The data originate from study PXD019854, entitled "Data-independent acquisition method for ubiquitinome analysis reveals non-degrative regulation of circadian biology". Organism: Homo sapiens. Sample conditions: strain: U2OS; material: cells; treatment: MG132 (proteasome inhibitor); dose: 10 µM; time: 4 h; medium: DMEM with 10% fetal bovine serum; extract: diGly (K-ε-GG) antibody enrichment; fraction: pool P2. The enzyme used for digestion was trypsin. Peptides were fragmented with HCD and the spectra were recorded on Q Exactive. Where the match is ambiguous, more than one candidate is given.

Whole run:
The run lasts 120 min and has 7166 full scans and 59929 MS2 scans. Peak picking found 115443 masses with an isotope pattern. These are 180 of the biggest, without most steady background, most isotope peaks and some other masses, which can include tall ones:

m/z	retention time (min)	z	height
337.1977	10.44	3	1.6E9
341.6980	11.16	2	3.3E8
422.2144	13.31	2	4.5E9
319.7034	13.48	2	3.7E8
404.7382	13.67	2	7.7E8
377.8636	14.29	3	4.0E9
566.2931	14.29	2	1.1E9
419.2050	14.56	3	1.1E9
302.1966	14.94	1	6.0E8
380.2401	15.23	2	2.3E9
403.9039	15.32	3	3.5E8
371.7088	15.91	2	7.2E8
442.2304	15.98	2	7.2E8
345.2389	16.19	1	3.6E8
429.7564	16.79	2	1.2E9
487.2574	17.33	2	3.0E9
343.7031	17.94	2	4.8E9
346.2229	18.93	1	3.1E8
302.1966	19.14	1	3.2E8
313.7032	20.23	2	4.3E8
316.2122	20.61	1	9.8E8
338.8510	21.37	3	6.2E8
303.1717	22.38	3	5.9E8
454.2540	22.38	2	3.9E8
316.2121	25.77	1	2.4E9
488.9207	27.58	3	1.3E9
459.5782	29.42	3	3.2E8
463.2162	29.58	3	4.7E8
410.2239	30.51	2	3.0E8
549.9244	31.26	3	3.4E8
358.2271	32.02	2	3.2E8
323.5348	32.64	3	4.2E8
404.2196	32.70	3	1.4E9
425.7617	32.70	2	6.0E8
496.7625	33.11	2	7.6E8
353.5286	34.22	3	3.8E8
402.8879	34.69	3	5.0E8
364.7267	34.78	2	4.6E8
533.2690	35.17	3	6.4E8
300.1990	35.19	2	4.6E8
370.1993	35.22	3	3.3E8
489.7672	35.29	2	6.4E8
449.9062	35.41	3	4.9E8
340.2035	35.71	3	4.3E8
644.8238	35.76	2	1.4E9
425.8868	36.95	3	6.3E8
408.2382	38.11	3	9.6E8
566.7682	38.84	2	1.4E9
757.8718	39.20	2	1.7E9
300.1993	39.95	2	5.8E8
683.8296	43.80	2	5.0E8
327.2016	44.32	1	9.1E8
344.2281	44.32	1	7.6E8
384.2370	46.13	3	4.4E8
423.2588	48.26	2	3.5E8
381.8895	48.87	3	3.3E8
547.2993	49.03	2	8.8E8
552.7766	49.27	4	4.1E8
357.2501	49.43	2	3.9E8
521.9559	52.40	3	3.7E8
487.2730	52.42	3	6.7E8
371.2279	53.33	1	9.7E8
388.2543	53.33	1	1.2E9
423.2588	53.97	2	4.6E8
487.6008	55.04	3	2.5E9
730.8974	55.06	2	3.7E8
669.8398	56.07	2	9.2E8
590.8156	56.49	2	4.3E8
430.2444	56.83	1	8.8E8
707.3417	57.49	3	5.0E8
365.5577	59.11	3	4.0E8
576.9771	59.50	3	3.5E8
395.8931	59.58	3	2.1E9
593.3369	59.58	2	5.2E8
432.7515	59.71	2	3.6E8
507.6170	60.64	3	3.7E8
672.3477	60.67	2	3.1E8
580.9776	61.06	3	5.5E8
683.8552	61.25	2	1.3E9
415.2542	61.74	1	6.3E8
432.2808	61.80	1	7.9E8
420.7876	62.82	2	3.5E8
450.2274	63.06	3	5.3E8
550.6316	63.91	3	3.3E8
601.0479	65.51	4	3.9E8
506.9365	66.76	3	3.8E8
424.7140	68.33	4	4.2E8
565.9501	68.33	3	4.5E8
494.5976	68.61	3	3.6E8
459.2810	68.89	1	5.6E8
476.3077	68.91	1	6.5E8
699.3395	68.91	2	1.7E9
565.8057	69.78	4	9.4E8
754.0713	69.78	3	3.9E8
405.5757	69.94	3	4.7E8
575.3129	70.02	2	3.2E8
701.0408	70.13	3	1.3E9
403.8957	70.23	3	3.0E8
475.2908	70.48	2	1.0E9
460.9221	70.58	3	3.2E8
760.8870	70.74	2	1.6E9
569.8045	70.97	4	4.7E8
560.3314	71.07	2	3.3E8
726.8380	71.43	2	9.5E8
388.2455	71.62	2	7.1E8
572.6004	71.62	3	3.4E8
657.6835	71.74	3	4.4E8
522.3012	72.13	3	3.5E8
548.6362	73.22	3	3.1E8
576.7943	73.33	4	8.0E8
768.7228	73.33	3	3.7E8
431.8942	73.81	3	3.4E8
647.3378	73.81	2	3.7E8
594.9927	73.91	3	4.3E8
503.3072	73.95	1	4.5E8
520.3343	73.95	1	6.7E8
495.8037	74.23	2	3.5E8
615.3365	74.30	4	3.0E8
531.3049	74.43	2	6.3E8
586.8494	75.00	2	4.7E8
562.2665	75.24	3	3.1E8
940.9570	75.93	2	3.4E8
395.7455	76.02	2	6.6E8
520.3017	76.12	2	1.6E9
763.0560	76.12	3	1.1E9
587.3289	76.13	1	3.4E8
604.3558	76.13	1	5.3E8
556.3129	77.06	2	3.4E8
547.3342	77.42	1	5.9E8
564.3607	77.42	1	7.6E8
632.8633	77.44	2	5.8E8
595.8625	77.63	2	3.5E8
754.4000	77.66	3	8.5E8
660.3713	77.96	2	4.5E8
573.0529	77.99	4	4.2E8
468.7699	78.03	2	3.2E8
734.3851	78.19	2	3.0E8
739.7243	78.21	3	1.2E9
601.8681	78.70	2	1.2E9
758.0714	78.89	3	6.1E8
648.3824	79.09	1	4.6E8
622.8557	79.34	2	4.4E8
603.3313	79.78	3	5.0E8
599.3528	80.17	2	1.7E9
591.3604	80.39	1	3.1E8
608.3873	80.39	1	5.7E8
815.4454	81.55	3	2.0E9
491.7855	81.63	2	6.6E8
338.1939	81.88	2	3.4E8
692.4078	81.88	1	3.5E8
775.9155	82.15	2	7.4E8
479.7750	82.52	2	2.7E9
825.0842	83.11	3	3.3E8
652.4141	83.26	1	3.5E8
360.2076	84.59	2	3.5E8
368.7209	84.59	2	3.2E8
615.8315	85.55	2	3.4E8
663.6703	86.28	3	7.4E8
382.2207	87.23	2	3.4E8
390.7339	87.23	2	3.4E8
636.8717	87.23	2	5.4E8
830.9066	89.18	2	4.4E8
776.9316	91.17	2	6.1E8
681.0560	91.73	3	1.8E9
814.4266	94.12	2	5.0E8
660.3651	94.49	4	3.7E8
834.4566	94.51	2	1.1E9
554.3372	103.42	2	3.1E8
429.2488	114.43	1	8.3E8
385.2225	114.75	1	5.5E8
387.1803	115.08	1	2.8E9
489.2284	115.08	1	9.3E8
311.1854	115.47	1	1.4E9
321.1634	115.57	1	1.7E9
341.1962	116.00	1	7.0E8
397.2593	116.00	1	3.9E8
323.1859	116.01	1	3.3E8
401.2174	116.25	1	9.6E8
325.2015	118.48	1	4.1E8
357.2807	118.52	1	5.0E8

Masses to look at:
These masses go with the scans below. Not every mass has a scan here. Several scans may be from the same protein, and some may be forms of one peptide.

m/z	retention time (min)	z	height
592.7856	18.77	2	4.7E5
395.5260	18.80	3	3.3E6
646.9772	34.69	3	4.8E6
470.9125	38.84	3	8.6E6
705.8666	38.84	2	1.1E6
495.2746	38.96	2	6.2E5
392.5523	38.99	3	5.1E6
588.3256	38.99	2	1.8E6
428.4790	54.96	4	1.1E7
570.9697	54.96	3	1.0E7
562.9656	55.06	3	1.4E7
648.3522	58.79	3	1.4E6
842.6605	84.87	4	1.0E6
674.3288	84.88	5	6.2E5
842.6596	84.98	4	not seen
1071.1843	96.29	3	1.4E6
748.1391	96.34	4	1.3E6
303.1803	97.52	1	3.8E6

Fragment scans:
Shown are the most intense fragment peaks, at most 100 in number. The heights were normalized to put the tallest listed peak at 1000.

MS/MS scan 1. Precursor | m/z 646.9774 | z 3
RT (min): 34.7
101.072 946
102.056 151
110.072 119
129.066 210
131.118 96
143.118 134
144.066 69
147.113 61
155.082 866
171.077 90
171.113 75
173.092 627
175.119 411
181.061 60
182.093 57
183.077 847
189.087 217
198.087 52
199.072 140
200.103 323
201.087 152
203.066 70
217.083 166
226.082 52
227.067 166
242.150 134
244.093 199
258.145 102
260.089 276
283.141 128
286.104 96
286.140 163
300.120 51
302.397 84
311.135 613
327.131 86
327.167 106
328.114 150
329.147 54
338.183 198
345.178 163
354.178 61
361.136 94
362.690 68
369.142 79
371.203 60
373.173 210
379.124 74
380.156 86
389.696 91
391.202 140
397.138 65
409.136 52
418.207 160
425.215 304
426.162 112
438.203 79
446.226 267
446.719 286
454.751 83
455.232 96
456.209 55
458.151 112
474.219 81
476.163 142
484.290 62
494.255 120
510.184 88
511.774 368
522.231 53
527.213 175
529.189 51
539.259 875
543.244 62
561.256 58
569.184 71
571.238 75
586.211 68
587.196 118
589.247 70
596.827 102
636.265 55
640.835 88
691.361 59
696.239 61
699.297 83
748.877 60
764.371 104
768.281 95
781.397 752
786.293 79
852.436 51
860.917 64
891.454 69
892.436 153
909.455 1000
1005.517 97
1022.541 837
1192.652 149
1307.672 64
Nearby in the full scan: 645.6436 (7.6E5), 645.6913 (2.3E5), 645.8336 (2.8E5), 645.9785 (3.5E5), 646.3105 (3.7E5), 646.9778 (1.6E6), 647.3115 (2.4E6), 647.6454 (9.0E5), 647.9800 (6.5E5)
Suggested sequence: EAQDTSDGIIQK(gg)NSYR
Probability: 99%
Protein: Cyclic AMP-dependent transcription factor ATF-6 alpha (ATF6, P18850)
Peak identities: {"immonium Q": 101.072, "a1": 102.056, "int(GI-CO)": 143.118, "int(TS-H2O)": 171.077, "int(GI)": 171.113, "a2": 173.092, "y1": 175.119, "b2-H2O": 183.077, "int(TS)": 189.087, "int(DT-H2O)": 199.072, "int(AQ)": 200.103, "b2": 201.087, "int(SD)": 203.066, "int(DT)": 217.083, "int(IQ)": 242.150, "int(QD)": 244.093, "int(SDG)": 260.089, "int(DGI)": 286.140, "b3-H2O": 311.135, "b3": 329.147, "y2": 338.183, "int(TSDG)": 361.136, "int(QK(gg))": 371.203, "int(SDGI)": 373.173, "y5^2+": 391.202, "y3": 425.215, "b4-H2O": 426.162, "y6-H2O^2+": 446.226, "y6-NH3^2+": 446.719, "y6^2+": 455.232, "int(IQK(gg))": 484.290, "y7^2+": 511.774, "y4-NH3": 522.231, "b5-H2O": 527.213, "y4": 539.259, "y9^2+": 596.827, "y5-NH3": 764.371, "y5": 781.397, "b8-H2O": 786.293, "y14-H2O^2+": 860.917, "y6-H2O": 891.454, "y6-NH3": 892.436, "y6": 909.455, "y7-NH3": 1005.517, "y7": 1022.541, "y9": 1192.652, "y10": 1307.672}

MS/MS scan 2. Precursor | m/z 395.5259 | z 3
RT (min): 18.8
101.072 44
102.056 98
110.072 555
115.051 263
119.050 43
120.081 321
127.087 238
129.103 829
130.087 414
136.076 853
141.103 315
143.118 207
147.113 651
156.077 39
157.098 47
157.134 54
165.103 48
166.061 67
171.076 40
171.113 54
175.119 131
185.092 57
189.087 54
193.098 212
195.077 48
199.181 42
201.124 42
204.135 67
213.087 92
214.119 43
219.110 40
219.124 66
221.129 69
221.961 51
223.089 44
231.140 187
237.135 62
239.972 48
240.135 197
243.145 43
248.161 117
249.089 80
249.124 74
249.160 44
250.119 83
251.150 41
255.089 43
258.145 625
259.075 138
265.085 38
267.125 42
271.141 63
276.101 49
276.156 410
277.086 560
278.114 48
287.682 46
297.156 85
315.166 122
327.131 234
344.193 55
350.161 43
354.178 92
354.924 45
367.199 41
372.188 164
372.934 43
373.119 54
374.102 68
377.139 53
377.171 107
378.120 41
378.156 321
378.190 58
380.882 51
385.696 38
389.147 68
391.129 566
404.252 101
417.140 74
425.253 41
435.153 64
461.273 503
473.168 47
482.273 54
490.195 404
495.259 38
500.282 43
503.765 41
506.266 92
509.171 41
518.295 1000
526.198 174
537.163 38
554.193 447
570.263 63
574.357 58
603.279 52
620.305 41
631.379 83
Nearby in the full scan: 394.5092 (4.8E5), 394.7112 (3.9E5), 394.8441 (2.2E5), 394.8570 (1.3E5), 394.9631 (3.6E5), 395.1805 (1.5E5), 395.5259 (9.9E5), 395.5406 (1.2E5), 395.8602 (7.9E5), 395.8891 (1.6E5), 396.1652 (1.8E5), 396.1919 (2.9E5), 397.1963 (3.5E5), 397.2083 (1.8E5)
Suggested sequence: M(ox)ENYLK(gg)EK
Probability: 99%
Protein: Kelch-like protein 4 (KLHL4, Q9C0H6)
Peak identities: {"immonium E": 102.056, "y1-H2O": 129.103, "y1-NH3": 130.087, "immonium Y": 136.076, "y1": 147.113, "b2-CH4SO": 213.087, "a2": 249.089, "y2-H2O": 258.145, "b2-H2O": 259.075, "y2": 276.156, "b2": 277.086, "b3-CH4SO": 327.131, "b3-H2O": 373.119, "b3-NH3": 374.102, "b3": 391.129, "b4-CH4SO": 490.195, "y3-H2O": 500.282, "y3": 518.295, "a4": 526.198, "b4-NH3": 537.163, "b4": 554.193, "b5-CH4SO": 603.279, "y4": 631.379}

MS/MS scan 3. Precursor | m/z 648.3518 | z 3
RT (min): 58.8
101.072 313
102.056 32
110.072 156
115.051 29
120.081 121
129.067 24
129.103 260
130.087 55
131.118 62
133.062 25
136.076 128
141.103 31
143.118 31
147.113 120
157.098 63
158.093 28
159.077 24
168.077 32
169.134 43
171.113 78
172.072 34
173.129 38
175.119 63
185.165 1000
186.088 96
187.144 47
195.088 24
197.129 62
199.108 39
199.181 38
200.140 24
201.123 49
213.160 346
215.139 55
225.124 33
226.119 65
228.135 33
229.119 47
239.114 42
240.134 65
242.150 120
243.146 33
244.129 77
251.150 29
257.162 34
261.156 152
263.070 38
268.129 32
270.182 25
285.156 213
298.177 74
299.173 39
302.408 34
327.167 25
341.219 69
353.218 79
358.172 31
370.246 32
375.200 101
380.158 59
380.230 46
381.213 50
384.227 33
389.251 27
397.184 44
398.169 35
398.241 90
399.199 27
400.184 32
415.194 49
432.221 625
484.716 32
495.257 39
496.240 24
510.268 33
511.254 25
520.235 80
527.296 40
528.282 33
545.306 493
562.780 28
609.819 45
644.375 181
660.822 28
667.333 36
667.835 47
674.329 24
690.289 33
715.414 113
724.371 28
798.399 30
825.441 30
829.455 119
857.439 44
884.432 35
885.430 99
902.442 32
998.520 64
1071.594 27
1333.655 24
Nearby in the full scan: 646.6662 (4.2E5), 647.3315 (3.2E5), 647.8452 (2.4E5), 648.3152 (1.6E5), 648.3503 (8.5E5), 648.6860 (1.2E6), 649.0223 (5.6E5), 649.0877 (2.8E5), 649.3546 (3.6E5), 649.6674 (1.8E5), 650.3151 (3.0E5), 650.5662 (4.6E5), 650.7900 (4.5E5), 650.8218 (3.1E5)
Suggested sequence: VLQGVIDM(ox)K(gg)NAVIGNNK
Probability: 99%
Protein: Armadillo repeat-containing protein 8 (ARMC8, Q8IUR7)
Peak identities: {"immonium Q": 101.072, "y1-H2O": 129.103, "y1-NH3": 130.087, "int(AV-CO)": 143.118, "y1": 147.113, "int(GV)": 157.098, "int(QG-CO)": 158.093, "int(AV)": 171.113, "int(GN)": 172.072, "a2": 185.165, "int(QG)": 186.088, "int(ID-CO)": 201.123, "b2": 213.160, "int(ID)": 229.119, "int(LQ)": 242.150, "y2-H2O": 243.146, "y2-NH3": 244.129, "y2": 261.156, "int(DM(ox))": 263.070, "int(GVI)": 270.182, "int(QGV)": 285.156, "int(LQG)": 299.173, "b3": 341.219, "y3-NH3": 358.172, "a4": 370.246, "y3": 375.200, "b4-H2O": 380.230, "b4-NH3": 381.213, "int(VIGN)": 384.227, "b4": 398.241, "int(IGNN)": 399.199, "y4-NH3": 415.194, "y4": 432.221, "int(K(gg)NAV)": 527.296, "y5-NH3": 528.282, "y5": 545.306, "y10^2+": 609.819, "y6": 644.375, "y11^2+": 667.333, "y11^2+ iso1": 667.835, "y7": 715.414, "y8": 829.455, "y15-NH3^2+": 857.439, "y9": 1071.594, "y11": 1333.655}

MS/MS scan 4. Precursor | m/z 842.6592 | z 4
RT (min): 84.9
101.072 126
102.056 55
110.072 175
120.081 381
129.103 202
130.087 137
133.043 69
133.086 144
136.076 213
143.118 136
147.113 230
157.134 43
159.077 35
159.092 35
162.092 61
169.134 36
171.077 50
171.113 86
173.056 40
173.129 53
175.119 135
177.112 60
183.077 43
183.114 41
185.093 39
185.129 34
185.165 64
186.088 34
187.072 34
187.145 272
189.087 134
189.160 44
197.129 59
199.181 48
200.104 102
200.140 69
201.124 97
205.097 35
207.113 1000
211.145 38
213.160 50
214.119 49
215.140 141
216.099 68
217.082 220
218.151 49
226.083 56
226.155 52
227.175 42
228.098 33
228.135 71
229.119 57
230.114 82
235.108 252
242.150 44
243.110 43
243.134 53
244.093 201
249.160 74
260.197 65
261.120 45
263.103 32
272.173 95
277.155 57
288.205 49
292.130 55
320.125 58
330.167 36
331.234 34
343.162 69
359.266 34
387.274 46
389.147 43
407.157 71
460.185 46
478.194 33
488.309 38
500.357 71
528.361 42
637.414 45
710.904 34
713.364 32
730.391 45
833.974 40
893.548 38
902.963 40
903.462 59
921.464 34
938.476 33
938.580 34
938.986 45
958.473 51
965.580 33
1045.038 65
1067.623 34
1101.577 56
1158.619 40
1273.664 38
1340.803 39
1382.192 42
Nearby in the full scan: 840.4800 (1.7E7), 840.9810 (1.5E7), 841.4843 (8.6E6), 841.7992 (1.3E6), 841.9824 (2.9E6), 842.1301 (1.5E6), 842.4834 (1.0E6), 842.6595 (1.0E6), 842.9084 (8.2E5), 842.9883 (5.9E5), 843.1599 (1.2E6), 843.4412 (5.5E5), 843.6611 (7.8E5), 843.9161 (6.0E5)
Suggested sequence: SFGDAQGC(cam)TELLNVAHK(gg)YTM(ox)EHFIEVIK
Probability: 99%
Protein: Kelch-like protein 4 (KLHL4, Q9C0H6)
Peak identities: {"immonium Q": 101.072, "immonium E": 102.056, "immonium H": 110.072, "immonium F": 120.081, "y1-H2O": 129.103, "y1-NH3": 130.087, "immonium C(cam)": 133.043, "immonium Y": 136.076, "y1": 147.113, "a2": 207.113, "b2": 235.108, "int(GDA)": 244.093, "y2": 260.197, "b3": 292.130, "int(FGD)": 320.125, "y3": 359.266, "b4-H2O": 389.147, "b4": 407.157, "b5-H2O": 460.185, "b5": 478.194, "y4": 488.309, "y11^2+": 713.364, "y13^2+": 902.963, "y13^2+ iso1": 903.462, "y22^3+": 921.464, "y14^2+": 938.476, "y16^2+": 1045.038, "y17^2+": 1101.577}

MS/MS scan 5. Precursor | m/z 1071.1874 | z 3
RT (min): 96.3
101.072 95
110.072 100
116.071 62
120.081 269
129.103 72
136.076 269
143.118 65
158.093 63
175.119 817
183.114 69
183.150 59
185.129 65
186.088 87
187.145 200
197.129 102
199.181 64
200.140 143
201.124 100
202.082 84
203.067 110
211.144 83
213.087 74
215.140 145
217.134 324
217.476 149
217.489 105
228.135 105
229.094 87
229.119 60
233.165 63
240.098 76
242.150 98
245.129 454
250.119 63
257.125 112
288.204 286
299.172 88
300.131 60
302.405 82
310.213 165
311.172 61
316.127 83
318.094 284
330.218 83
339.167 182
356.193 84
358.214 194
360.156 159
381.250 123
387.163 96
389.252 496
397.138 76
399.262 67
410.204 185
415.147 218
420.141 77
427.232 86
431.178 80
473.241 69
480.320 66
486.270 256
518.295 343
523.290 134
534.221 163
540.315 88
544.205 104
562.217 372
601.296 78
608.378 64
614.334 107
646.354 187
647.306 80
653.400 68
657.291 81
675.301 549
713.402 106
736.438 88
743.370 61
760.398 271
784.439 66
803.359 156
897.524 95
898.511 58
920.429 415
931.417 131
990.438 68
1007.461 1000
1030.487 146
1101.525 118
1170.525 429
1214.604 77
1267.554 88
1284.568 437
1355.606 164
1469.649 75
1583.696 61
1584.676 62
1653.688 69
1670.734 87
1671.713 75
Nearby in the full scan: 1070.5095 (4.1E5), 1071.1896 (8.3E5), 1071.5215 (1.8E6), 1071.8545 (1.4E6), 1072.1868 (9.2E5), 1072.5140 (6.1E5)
Suggested sequence: SDDPFIQQVALLTLSNNANYSC(cam)NQETIR
Probability: 99%
Protein: Armadillo repeat-containing X-linked protein 2 (ARMCX2, Q7L311)
Peak identities: {"immonium Q": 101.072, "immonium F": 120.081, "immonium Y": 136.076, "y1-NH3": 158.093, "y1": 175.119, "int(LS-H2O)": 183.114, "int(AL)": 185.129, "int(NA)": 186.088, "int(LT-CO)": 187.145, "int(LT-H2O)": 197.129, "int(QV-CO)": 200.140, "int(LS)": 201.124, "int(SN)": 202.082, "b2": 203.067, "int(DP)": 213.087, "int(LT)": 215.140, "int(PF-CO)": 217.134, "int(QV)": 228.135, "int(NN)": 229.094, "int(IQ)": 242.150, "int(PF)": 245.129, "int(QQ)": 257.125, "y2": 288.204, "int(QVA)": 299.172, "int(NNA)": 300.131, "int(SNN)": 316.127, "b3": 318.094, "int(QQV)": 356.193, "int(PFI)": 358.214, "int(DPF)": 360.156, "int(SNNA)": 387.163, "y3": 389.252, "b4-H2O": 397.138, "int(ALLT)": 399.262, "b4": 415.147, "int(QQVA)": 427.232, "int(DPFI)": 473.241, "int(PFIQ)": 486.270, "y4": 518.295, "a5": 534.221, "b5-H2O": 544.205, "b5": 562.217, "int(PFIQQ)": 614.334, "y5": 646.354, "a6": 647.306, "b6-H2O": 657.291, "b6": 675.301, "int(PFIQQV)": 713.402, "y6-NH3": 743.370, "y6": 760.398, "b7": 803.359, "y7": 920.429, "b8": 931.417, "y8-NH3": 990.438, "y8": 1007.461, "b9": 1030.487, "b10": 1101.525, "y9": 1170.525, "b11": 1214.604, "y10": 1284.568, "y11": 1355.606, "y12": 1469.649, "y13": 1583.696, "y14-NH3": 1653.688, "y14": 1670.734}

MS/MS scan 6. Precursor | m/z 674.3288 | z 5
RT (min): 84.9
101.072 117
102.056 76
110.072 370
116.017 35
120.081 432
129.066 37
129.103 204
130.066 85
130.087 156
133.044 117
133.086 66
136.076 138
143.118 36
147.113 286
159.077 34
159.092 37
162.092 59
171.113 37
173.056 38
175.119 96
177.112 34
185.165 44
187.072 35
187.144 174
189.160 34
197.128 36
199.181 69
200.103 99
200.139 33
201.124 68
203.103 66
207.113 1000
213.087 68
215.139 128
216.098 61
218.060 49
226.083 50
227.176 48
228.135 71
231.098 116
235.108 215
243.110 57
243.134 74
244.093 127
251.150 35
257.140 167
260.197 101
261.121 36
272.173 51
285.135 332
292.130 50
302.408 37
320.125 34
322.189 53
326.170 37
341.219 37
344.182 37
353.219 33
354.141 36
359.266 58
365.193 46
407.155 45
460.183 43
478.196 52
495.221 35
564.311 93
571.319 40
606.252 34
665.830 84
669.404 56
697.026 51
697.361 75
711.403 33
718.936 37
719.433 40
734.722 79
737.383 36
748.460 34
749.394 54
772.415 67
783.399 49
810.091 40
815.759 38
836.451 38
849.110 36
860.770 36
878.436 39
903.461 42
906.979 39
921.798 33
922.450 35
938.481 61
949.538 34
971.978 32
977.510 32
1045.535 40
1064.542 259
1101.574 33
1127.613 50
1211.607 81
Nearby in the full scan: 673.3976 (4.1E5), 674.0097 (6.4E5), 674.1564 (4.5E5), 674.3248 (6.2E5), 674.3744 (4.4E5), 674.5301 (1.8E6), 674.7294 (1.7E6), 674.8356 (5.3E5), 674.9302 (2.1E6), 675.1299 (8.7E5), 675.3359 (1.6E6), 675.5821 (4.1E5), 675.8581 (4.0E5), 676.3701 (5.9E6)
Same neutral mass as scan 4, at another charge and at about the same time. Shared peaks include scan 4's b3, b4, b5, y1, y2, y3, y14^2+ and y17^2+.
Suggested sequence: SFGDAQGC(cam)TELLNVAHK(gg)YTM(ox)EHFIEVIK
Probability: 99%
Protein: Kelch-like protein 4 (KLHL4, Q9C0H6)
Peak identities: {"immonium Q": 101.072, "immonium E": 102.056, "immonium H": 110.072, "immonium F": 120.081, "y1-H2O": 129.103, "y1-NH3": 130.087, "immonium C(cam)": 133.044, "immonium Y": 136.076, "y1": 147.113, "a2": 207.113, "b2": 235.108, "int(GDA)": 244.093, "y2": 260.197, "b3": 292.130, "int(FGD)": 320.125, "int(TEL-H2O)": 326.170, "int(LLN)": 341.219, "int(TEL)": 344.182, "y3": 359.266, "b4": 407.155, "b5-H2O": 460.183, "b5": 478.196, "b6": 606.252, "y16^3+": 697.026, "y16^3+ iso1": 697.361, "y17^3+": 734.722, "y6": 748.460, "y18^3+": 772.415, "y20^3+": 849.110, "y14^2+": 938.481, "y17^2+": 1101.574}

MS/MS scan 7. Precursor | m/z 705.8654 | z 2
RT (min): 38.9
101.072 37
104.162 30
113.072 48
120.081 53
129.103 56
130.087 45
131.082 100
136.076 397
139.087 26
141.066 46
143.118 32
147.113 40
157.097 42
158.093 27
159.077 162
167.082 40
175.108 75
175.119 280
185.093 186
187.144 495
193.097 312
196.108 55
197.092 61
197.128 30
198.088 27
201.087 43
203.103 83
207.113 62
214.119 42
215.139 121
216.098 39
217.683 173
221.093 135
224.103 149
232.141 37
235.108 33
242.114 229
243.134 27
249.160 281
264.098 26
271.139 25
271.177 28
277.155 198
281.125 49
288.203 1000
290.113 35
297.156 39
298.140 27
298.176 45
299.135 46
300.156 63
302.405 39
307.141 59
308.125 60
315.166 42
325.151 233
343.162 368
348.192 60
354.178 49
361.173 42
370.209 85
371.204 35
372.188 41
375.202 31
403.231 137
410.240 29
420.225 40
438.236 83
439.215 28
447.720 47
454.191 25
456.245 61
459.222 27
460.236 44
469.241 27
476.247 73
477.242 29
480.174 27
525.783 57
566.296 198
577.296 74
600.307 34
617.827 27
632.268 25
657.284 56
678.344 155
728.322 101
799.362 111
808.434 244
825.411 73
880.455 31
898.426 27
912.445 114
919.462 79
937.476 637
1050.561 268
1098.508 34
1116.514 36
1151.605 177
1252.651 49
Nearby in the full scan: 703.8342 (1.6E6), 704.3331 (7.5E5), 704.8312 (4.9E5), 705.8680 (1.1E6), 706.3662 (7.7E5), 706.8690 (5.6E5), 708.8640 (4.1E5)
Suggested sequence: GTTTIEK(gg)YDLR
Probability: 99%
Protein: Kelch-like protein 4 (KLHL4, Q9C0H6)
Peak identities: {"a2": 131.082, "immonium Y": 136.076, "b2-H2O": 141.066, "y1-NH3": 158.093, "b2": 159.077, "int(TT-CO)": 175.108, "y1": 175.119, "int(TT-H2O)": 185.093, "int(TI-CO)": 187.144, "int(TI-H2O)": 197.128, "int(TT)": 203.103, "int(TI)": 215.139, "b3-H2O": 242.114, "int(IE)": 243.134, "y2-NH3": 271.177, "y2": 288.203, "b4-H2O": 343.162, "int(EK(gg)-H2O)": 354.178, "b4": 361.173, "int(EK(gg))": 372.188, "y3": 403.231, "b5-H2O": 456.245, "y6-H2O^2+": 460.236, "y6^2+": 469.241, "y7^2+": 525.783, "y4": 566.296, "y9-H2O^2+": 617.827, "y5": 808.434, "y6-H2O": 919.462, "y6": 937.476, "y7": 1050.561, "y8": 1151.605, "y9": 1252.651}

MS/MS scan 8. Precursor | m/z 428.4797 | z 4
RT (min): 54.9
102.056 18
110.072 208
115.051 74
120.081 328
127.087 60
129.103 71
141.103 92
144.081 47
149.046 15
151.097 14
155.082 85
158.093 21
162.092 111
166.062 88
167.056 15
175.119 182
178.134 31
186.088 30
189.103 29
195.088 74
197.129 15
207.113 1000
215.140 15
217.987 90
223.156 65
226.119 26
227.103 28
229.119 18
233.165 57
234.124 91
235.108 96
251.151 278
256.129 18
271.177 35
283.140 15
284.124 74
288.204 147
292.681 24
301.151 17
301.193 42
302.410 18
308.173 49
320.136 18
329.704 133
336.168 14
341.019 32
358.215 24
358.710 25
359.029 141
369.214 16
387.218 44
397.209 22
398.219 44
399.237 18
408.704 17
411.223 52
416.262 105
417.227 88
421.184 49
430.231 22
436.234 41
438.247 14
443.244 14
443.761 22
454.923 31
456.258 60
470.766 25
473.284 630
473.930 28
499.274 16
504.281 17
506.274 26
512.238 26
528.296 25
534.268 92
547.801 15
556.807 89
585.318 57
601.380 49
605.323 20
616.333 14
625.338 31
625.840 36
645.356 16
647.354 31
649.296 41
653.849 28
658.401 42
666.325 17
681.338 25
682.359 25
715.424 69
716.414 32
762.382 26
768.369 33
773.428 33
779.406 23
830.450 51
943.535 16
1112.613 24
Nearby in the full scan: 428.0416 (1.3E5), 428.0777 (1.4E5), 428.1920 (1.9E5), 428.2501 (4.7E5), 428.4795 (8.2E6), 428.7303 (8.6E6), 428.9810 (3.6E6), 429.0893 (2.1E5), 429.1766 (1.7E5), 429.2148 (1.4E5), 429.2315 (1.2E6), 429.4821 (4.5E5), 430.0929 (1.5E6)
Suggested sequence: SFLHGPELDK(gg)GQLR
Probability: 99%
Protein: CD70 antigen (CD70, P32970)
Peak identities: {"immonium E": 102.056, "immonium H": 110.072, "immonium F": 120.081, "int(GP-CO)": 127.087, "int(GP)": 155.082, "y1-NH3": 158.093, "y1": 175.119, "int(GQ)": 186.088, "int(HG)": 195.088, "a2": 207.113, "int(LH-CO)": 223.156, "int(PE)": 227.103, "int(LD)": 229.119, "b4-H2O^2+": 234.124, "b2": 235.108, "int(LH)": 251.151, "y2-NH3": 271.177, "int(GPE)": 284.124, "y2": 288.204, "int(LHG)": 308.173, "y5^2+": 358.215, "int(GPEL)": 397.209, "int(FLH)": 398.219, "y3-NH3": 399.237, "y3": 416.262, "int(HGPE)": 421.184, "y4-NH3": 456.258, "y4": 473.284, "y9^2+": 585.318, "y11^2+": 682.359, "y5": 715.424, "b7": 768.369, "y6": 830.450, "y7": 943.535}

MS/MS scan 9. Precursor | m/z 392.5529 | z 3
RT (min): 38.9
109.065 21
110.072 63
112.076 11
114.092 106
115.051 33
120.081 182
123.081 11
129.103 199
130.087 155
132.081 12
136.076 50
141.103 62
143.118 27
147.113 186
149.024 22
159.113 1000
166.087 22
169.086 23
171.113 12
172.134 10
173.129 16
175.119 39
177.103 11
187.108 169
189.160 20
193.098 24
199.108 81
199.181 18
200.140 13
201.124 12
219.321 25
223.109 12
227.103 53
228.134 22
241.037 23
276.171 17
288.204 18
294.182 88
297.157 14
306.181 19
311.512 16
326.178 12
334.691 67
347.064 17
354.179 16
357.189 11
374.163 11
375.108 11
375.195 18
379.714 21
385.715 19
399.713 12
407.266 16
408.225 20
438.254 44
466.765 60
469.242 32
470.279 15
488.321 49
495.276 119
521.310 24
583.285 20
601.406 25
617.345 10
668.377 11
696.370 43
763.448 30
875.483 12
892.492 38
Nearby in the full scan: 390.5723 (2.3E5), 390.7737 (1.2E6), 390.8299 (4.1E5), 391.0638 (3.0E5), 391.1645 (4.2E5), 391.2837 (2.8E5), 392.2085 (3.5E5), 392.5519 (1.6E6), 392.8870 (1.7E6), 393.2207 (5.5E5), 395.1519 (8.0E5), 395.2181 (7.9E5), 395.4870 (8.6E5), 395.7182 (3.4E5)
Suggested sequence: SVPEK(gg)NLFK
Probability: 99%
Protein: Kelch-like protein 4 (KLHL4, Q9C0H6)
Peak identities: {"immonium F": 120.081, "y1-H2O": 129.103, "y1-NH3": 130.087, "y1": 147.113, "a2": 159.113, "b2": 187.108, "int(PE-CO)": 199.108, "int(NL-CO)": 200.140, "int(PE)": 227.103, "int(NL)": 228.134, "y2-H2O": 276.171, "y2": 294.182, "int(K(gg)N)": 357.189, "y3": 407.266, "int(PEK(gg))": 469.242, "y7^2+": 495.276, "y4": 521.310, "int(PEK(gg)N)": 583.285, "int(K(gg)NLF)": 617.345, "int(PEK(gg)NL)": 696.370, "y5": 763.448, "y6": 892.492}

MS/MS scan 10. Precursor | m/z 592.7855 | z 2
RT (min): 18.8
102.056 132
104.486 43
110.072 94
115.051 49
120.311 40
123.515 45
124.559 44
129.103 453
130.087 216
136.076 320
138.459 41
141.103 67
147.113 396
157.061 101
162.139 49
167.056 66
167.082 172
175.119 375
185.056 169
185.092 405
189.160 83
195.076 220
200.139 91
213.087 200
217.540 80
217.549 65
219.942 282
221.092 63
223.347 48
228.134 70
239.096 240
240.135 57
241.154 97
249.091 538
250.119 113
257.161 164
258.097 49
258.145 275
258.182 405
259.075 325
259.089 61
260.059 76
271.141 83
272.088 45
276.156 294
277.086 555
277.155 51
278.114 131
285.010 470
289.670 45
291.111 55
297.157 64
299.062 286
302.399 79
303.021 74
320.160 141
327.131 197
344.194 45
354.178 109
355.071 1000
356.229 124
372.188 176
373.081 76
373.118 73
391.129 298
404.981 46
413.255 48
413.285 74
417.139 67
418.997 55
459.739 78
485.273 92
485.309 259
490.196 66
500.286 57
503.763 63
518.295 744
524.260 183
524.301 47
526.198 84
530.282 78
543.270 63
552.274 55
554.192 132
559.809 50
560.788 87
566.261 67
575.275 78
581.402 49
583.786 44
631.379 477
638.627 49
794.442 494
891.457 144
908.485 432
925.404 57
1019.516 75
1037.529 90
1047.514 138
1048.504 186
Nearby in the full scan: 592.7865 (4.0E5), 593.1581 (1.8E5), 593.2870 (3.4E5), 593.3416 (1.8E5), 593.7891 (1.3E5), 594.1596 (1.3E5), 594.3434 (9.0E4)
Same neutral mass as scan 2, in a different charge state and at about the same time. The peaks in common include that scan's b2, b3, b4, y1, y2, y3 and y4.
Suggested sequence: M(ox)ENYLK(gg)EK
Probability: 99%
Protein: Kelch-like protein 4 (KLHL4, Q9C0H6)
Peak identities: {"immonium E": 102.056, "y1-H2O": 129.103, "y1-NH3": 130.087, "immonium Y": 136.076, "y1": 147.113, "b2-CH4SO": 213.087, "a2": 249.091, "y2-H2O": 258.145, "b2-H2O": 259.075, "y2": 276.156, "b2": 277.086, "b3-CH4SO": 327.131, "b3-H2O": 373.118, "b3": 391.129, "int(LK(gg)E)": 485.273, "b4-CH4SO": 490.196, "y3-H2O": 500.286, "y3": 518.295, "a4": 526.198, "b4": 554.192, "parent-CH4SO^2+": 560.788, "parent-H2O^2+": 583.786, "y4": 631.379, "y5": 794.442, "y6-NH3": 891.457, "y6": 908.485, "y7-H2O": 1019.516, "y7": 1037.529}

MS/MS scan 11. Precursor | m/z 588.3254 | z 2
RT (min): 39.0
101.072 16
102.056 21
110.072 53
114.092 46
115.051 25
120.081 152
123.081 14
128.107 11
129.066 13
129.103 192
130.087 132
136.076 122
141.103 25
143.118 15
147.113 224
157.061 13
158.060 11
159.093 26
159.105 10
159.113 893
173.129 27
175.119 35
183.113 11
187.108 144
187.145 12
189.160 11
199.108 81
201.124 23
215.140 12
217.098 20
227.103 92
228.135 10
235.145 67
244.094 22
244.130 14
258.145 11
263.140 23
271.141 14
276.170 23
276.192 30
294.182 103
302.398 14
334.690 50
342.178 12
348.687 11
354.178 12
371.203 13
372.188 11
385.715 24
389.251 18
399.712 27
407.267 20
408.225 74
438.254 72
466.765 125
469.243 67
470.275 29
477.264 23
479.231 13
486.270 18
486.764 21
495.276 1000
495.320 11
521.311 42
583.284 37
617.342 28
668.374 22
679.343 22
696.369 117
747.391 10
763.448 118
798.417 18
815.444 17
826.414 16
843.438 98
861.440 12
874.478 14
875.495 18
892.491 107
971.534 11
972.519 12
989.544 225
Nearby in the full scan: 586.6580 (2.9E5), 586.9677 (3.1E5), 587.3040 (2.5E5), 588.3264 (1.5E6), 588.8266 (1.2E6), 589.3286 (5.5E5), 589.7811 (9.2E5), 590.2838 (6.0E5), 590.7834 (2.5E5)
The same neutral mass as scan 9, in a different charge state and at about the same time. The peaks in common include scan 9's b2, y1, y2, y3, y4, y5, y6 and y7^2+.
Suggested sequence: SVPEK(gg)NLFK
Probability: 99%
Protein: Kelch-like protein 4 (KLHL4, Q9C0H6)
Peak identities: {"immonium E": 102.056, "immonium F": 120.081, "y1-H2O": 129.103, "y1-NH3": 130.087, "y1": 147.113, "a2": 159.113, "b2": 187.108, "int(PE-CO)": 199.108, "int(PE)": 227.103, "int(NL)": 228.135, "y2-H2O": 276.170, "y2": 294.182, "int(EK(gg)-H2O)": 354.178, "int(EK(gg))": 372.188, "y3": 407.267, "int(PEK(gg))": 469.243, "int(K(gg)NL)": 470.275, "y7-H2O^2+": 486.270, "y7-NH3^2+": 486.764, "y7^2+": 495.276, "y4": 521.311, "int(PEK(gg)N)": 583.284, "int(K(gg)NLF)": 617.342, "int(PEK(gg)NL)": 696.369, "y5": 763.448, "int(PEK(gg)NLF)": 843.438, "y6-H2O": 874.478, "y6": 892.491, "y7-H2O": 971.534, "y7-NH3": 972.519, "y7": 989.544}

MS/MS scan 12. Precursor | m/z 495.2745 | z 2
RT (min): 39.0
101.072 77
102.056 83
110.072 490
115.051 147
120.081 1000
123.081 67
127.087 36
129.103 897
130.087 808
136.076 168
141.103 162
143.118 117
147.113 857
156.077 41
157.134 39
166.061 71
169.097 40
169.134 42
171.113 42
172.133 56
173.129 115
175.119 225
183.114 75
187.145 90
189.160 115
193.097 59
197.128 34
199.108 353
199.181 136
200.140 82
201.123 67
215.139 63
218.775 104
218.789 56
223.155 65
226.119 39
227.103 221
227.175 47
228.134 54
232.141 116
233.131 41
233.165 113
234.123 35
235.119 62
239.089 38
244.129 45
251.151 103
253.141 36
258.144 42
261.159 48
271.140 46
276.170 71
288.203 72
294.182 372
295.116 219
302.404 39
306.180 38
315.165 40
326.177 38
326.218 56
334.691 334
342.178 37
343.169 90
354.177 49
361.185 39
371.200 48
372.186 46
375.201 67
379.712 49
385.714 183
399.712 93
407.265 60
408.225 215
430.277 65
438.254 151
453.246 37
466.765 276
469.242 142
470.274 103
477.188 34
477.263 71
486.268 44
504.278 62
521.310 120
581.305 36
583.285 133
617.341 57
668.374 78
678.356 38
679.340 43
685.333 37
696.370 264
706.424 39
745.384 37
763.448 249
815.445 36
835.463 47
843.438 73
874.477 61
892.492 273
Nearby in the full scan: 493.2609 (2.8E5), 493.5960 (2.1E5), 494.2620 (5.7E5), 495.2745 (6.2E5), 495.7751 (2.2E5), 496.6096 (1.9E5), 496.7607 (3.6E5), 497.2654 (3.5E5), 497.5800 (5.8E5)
Relative to scan 11, the neutral mass is about 186.10 Da lighter. The two peak together, so the shorter may have broken off the longer in the ion source. Recurring here: that scan's y1, y2, y3, y4, y5 and y6.
Suggested sequence: PEK(gg)NLFK
Probability: 99%
Protein: Kelch-like protein 4 (KLHL4, Q9C0H6)
Peak identities: {"immonium E": 102.056, "immonium F": 120.081, "y1-H2O": 129.103, "y1-NH3": 130.087, "y1": 147.113, "a2": 199.108, "int(NL-CO)": 200.140, "b2": 227.103, "int(NL)": 228.134, "y4^2+": 261.159, "y2-H2O": 276.170, "y2": 294.182, "int(EK(gg)-H2O)": 354.177, "int(EK(gg))": 372.186, "int(NLF)": 375.201, "y3": 407.265, "b3": 469.242, "int(K(gg)NL)": 470.274, "parent-H2O^2+": 486.268, "y4-NH3": 504.278, "y4": 521.310, "b4": 583.285, "int(K(gg)NLF)": 617.341, "a5": 668.374, "b5-H2O": 678.356, "b5-NH3": 679.340, "b5": 696.370, "y5": 763.448, "a6": 815.445, "b6": 843.438, "y6-H2O": 874.477, "y6": 892.492}

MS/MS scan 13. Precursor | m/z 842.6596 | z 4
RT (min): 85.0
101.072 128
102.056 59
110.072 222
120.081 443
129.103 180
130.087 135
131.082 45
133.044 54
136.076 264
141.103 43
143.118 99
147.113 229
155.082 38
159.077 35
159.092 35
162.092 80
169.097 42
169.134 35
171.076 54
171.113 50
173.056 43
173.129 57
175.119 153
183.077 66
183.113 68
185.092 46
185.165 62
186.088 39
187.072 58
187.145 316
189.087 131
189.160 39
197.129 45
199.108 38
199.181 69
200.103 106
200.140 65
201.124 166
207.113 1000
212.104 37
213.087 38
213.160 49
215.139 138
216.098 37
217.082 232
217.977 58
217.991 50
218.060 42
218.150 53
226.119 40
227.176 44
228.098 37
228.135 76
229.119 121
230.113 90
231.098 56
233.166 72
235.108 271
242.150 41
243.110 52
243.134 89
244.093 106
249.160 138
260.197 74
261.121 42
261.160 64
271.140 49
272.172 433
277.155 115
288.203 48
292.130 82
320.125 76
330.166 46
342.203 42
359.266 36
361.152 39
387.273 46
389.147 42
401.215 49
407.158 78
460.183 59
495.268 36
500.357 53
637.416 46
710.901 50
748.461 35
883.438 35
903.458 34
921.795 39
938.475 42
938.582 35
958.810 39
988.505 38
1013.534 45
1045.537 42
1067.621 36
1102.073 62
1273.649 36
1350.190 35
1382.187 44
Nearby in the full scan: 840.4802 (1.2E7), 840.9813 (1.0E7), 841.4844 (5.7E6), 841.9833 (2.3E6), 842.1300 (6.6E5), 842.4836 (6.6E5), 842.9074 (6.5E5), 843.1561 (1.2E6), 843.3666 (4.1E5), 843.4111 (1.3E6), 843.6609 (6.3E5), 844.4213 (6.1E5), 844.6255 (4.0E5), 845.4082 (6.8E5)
The same precursor as scan 4 and at about the same time. The peaks in common include scan 4's b2, b3, b4, y1, y2, y3 and y14^2+.
Suggested sequence: SFGDAQGC(cam)TELLNVAHK(gg)YTM(ox)EHFIEVIK
Probability: 90%
Protein: Kelch-like protein 4 (KLHL4, Q9C0H6)
Peak identities: {"immonium Q": 101.072, "immonium E": 102.056, "immonium H": 110.072, "immonium F": 120.081, "y1-H2O": 129.103, "y1-NH3": 130.087, "immonium C(cam)": 133.044, "immonium Y": 136.076, "y1": 147.113, "a2": 207.113, "b2": 235.108, "int(GDA)": 244.093, "y2": 260.197, "b3": 292.130, "int(FGD)": 320.125, "int(IEV)": 342.203, "y3": 359.266, "b4-H2O": 389.147, "b4": 407.158, "b5-H2O": 460.183, "y6": 748.461, "y14^2+": 938.475}

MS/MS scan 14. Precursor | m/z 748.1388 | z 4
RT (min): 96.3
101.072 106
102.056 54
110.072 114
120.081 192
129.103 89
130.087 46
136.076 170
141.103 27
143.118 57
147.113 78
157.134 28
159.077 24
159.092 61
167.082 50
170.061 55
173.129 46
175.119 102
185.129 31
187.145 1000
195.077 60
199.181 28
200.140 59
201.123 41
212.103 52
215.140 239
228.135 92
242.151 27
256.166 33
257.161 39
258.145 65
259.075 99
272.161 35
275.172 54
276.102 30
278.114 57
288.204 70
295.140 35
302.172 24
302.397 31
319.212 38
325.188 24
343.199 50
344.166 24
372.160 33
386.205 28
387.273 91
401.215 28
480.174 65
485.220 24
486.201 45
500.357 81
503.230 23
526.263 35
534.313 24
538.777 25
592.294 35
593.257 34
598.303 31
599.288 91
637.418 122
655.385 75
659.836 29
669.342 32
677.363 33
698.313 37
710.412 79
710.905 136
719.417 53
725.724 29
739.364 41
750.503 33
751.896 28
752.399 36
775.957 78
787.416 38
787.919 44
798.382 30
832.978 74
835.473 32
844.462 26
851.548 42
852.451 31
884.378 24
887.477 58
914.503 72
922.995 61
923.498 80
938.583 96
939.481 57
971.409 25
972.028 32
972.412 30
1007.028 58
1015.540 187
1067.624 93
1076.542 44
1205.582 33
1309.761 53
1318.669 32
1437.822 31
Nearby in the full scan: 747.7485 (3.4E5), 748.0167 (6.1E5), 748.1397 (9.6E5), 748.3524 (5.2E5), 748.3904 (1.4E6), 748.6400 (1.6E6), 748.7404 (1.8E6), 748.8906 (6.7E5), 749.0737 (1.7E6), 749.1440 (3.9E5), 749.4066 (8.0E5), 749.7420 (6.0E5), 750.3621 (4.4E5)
Suggested sequence: QM(ox)INLAESK(gg)ASLAAILEHSLFSTEQK
Probability: 99%
Protein: MORC family CW-type zinc finger protein 3 (MORC3, Q14149)
Peak identities: {"a1": 101.072, "immonium E": 102.056, "immonium H": 110.072, "immonium F": 120.081, "y1-H2O": 129.103, "y1-NH3": 130.087, "y1": 147.113, "b2-CH4SO": 212.103, "int(LAA)": 256.166, "y2-H2O": 257.161, "y2-NH3": 258.145, "b2-NH3": 259.075, "int(ASL)": 272.161, "y2": 275.172, "b2": 276.102, "b3-CH4SO": 325.188, "int(ASLA)": 343.199, "b3-NH3": 372.160, "y3-H2O": 386.205, "int(SK(gg)A)": 401.215, "b4-H2O": 485.220, "b4-NH3": 486.201, "b4": 503.230, "y9^2+": 538.777, "y5": 592.294, "b5-H2O": 598.303, "b5-NH3": 599.288, "y11^2+": 659.836, "b6-H2O": 669.342, "y6": 739.364, "y13^2+": 751.896, "b7-CH4SO": 752.399, "y14^2+": 787.416, "y14^2+ iso1": 787.919, "b7-H2O": 798.382, "y7": 852.451, "y16^2+": 887.477, "y17^2+": 922.995, "y17^2+ iso1": 923.498, "y8": 939.481, "y9": 1076.542, "y10": 1205.582, "y11": 1318.669}

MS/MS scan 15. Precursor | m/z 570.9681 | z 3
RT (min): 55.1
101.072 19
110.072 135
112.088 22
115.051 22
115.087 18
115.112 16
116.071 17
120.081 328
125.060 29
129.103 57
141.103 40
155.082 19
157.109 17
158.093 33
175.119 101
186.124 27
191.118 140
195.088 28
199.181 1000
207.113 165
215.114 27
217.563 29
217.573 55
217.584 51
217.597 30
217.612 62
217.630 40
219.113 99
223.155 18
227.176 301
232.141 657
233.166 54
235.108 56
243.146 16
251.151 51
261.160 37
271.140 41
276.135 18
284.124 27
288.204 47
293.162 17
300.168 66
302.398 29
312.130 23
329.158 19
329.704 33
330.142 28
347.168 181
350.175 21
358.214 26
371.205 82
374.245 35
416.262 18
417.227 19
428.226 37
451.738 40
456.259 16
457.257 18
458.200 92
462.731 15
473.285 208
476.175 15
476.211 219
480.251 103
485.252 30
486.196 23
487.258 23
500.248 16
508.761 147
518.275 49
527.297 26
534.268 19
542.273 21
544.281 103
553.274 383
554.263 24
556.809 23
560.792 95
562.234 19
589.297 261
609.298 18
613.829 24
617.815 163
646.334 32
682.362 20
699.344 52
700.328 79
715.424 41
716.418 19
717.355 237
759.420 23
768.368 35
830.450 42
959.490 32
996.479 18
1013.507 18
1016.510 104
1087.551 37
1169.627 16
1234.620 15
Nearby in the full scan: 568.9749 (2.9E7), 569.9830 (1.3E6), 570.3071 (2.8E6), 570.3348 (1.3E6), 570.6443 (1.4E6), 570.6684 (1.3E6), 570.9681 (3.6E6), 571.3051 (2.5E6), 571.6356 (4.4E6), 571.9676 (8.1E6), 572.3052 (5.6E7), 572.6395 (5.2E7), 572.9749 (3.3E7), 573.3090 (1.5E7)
The same neutral mass as scan 8, at another charge and at about the same time. Shared peaks include scan 8's y1, y2, y3, y4, y5, y5^2+, y6 and y11^2+.
Suggested sequence: SFLHGPELDK(gg)GQLR
Probability: 99%
Protein: CD70 antigen (CD70, P32970)
Peak identities: {"immonium Q": 101.072, "immonium H": 110.072, "immonium R-NH3": 112.088, "immonium F": 120.081, "y1-H2O": 157.109, "y1-NH3": 158.093, "y1": 175.119, "a2": 207.113, "b2": 235.108, "y2": 288.204, "y5^2+": 358.214, "y3": 416.262, "y4-NH3": 456.259, "a4": 457.257, "y4": 473.285, "b4": 485.252, "b5": 542.273, "y10^2+": 613.829, "y11^2+": 682.362, "y5": 715.424, "b7": 768.368, "y6": 830.450, "b9": 996.479, "y9": 1169.627}

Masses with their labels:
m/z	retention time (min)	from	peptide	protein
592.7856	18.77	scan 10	M(ox)ENYLK(gg)EK	KLHL4
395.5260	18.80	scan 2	M(ox)ENYLK(gg)EK	KLHL4
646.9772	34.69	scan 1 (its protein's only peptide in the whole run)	EAQDTSDGIIQK(gg)NSYR	ATF6 (rests on one peptide)
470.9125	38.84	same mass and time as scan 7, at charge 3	GTTTIEK(gg)YDLR	KLHL4
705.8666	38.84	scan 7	GTTTIEK(gg)YDLR	KLHL4
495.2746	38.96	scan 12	PEK(gg)NLFK	KLHL4
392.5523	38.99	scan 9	SVPEK(gg)NLFK	KLHL4
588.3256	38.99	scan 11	SVPEK(gg)NLFK	KLHL4
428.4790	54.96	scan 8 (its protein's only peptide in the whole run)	SFLHGPELDK(gg)GQLR	CD70 (rests on one peptide)
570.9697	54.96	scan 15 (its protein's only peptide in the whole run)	SFLHGPELDK(gg)GQLR	CD70 (rests on one peptide)
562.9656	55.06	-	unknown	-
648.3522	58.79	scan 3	VLQGVIDM(ox)K(gg)NAVIGNNK	ARMC8
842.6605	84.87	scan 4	SFGDAQGC(cam)TELLNVAHK(gg)YTM(ox)EHFIEVIK	KLHL4
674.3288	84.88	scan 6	SFGDAQGC(cam)TELLNVAHK(gg)YTM(ox)EHFIEVIK	KLHL4
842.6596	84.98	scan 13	SFGDAQGC(cam)TELLNVAHK(gg)YTM(ox)EHFIEVIK	KLHL4
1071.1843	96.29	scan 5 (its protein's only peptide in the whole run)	SDDPFIQQVALLTLSNNANYSC(cam)NQETIR	ARMCX2 (rests on one peptide)
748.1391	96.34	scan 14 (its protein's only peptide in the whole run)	QM(ox)INLAESK(gg)ASLAAILEHSLFSTEQK	MORC3 (rests on one peptide)
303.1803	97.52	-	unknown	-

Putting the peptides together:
- Scans 2, 4, 6, 7, 9, 10, 11, 12 and 13: 5 peptides of Kelch-like protein 4 (KLHL4, Q9C0H6). These scans cover residues 109-117, 172-179, 289-316 and 442-452 of its 718 residues.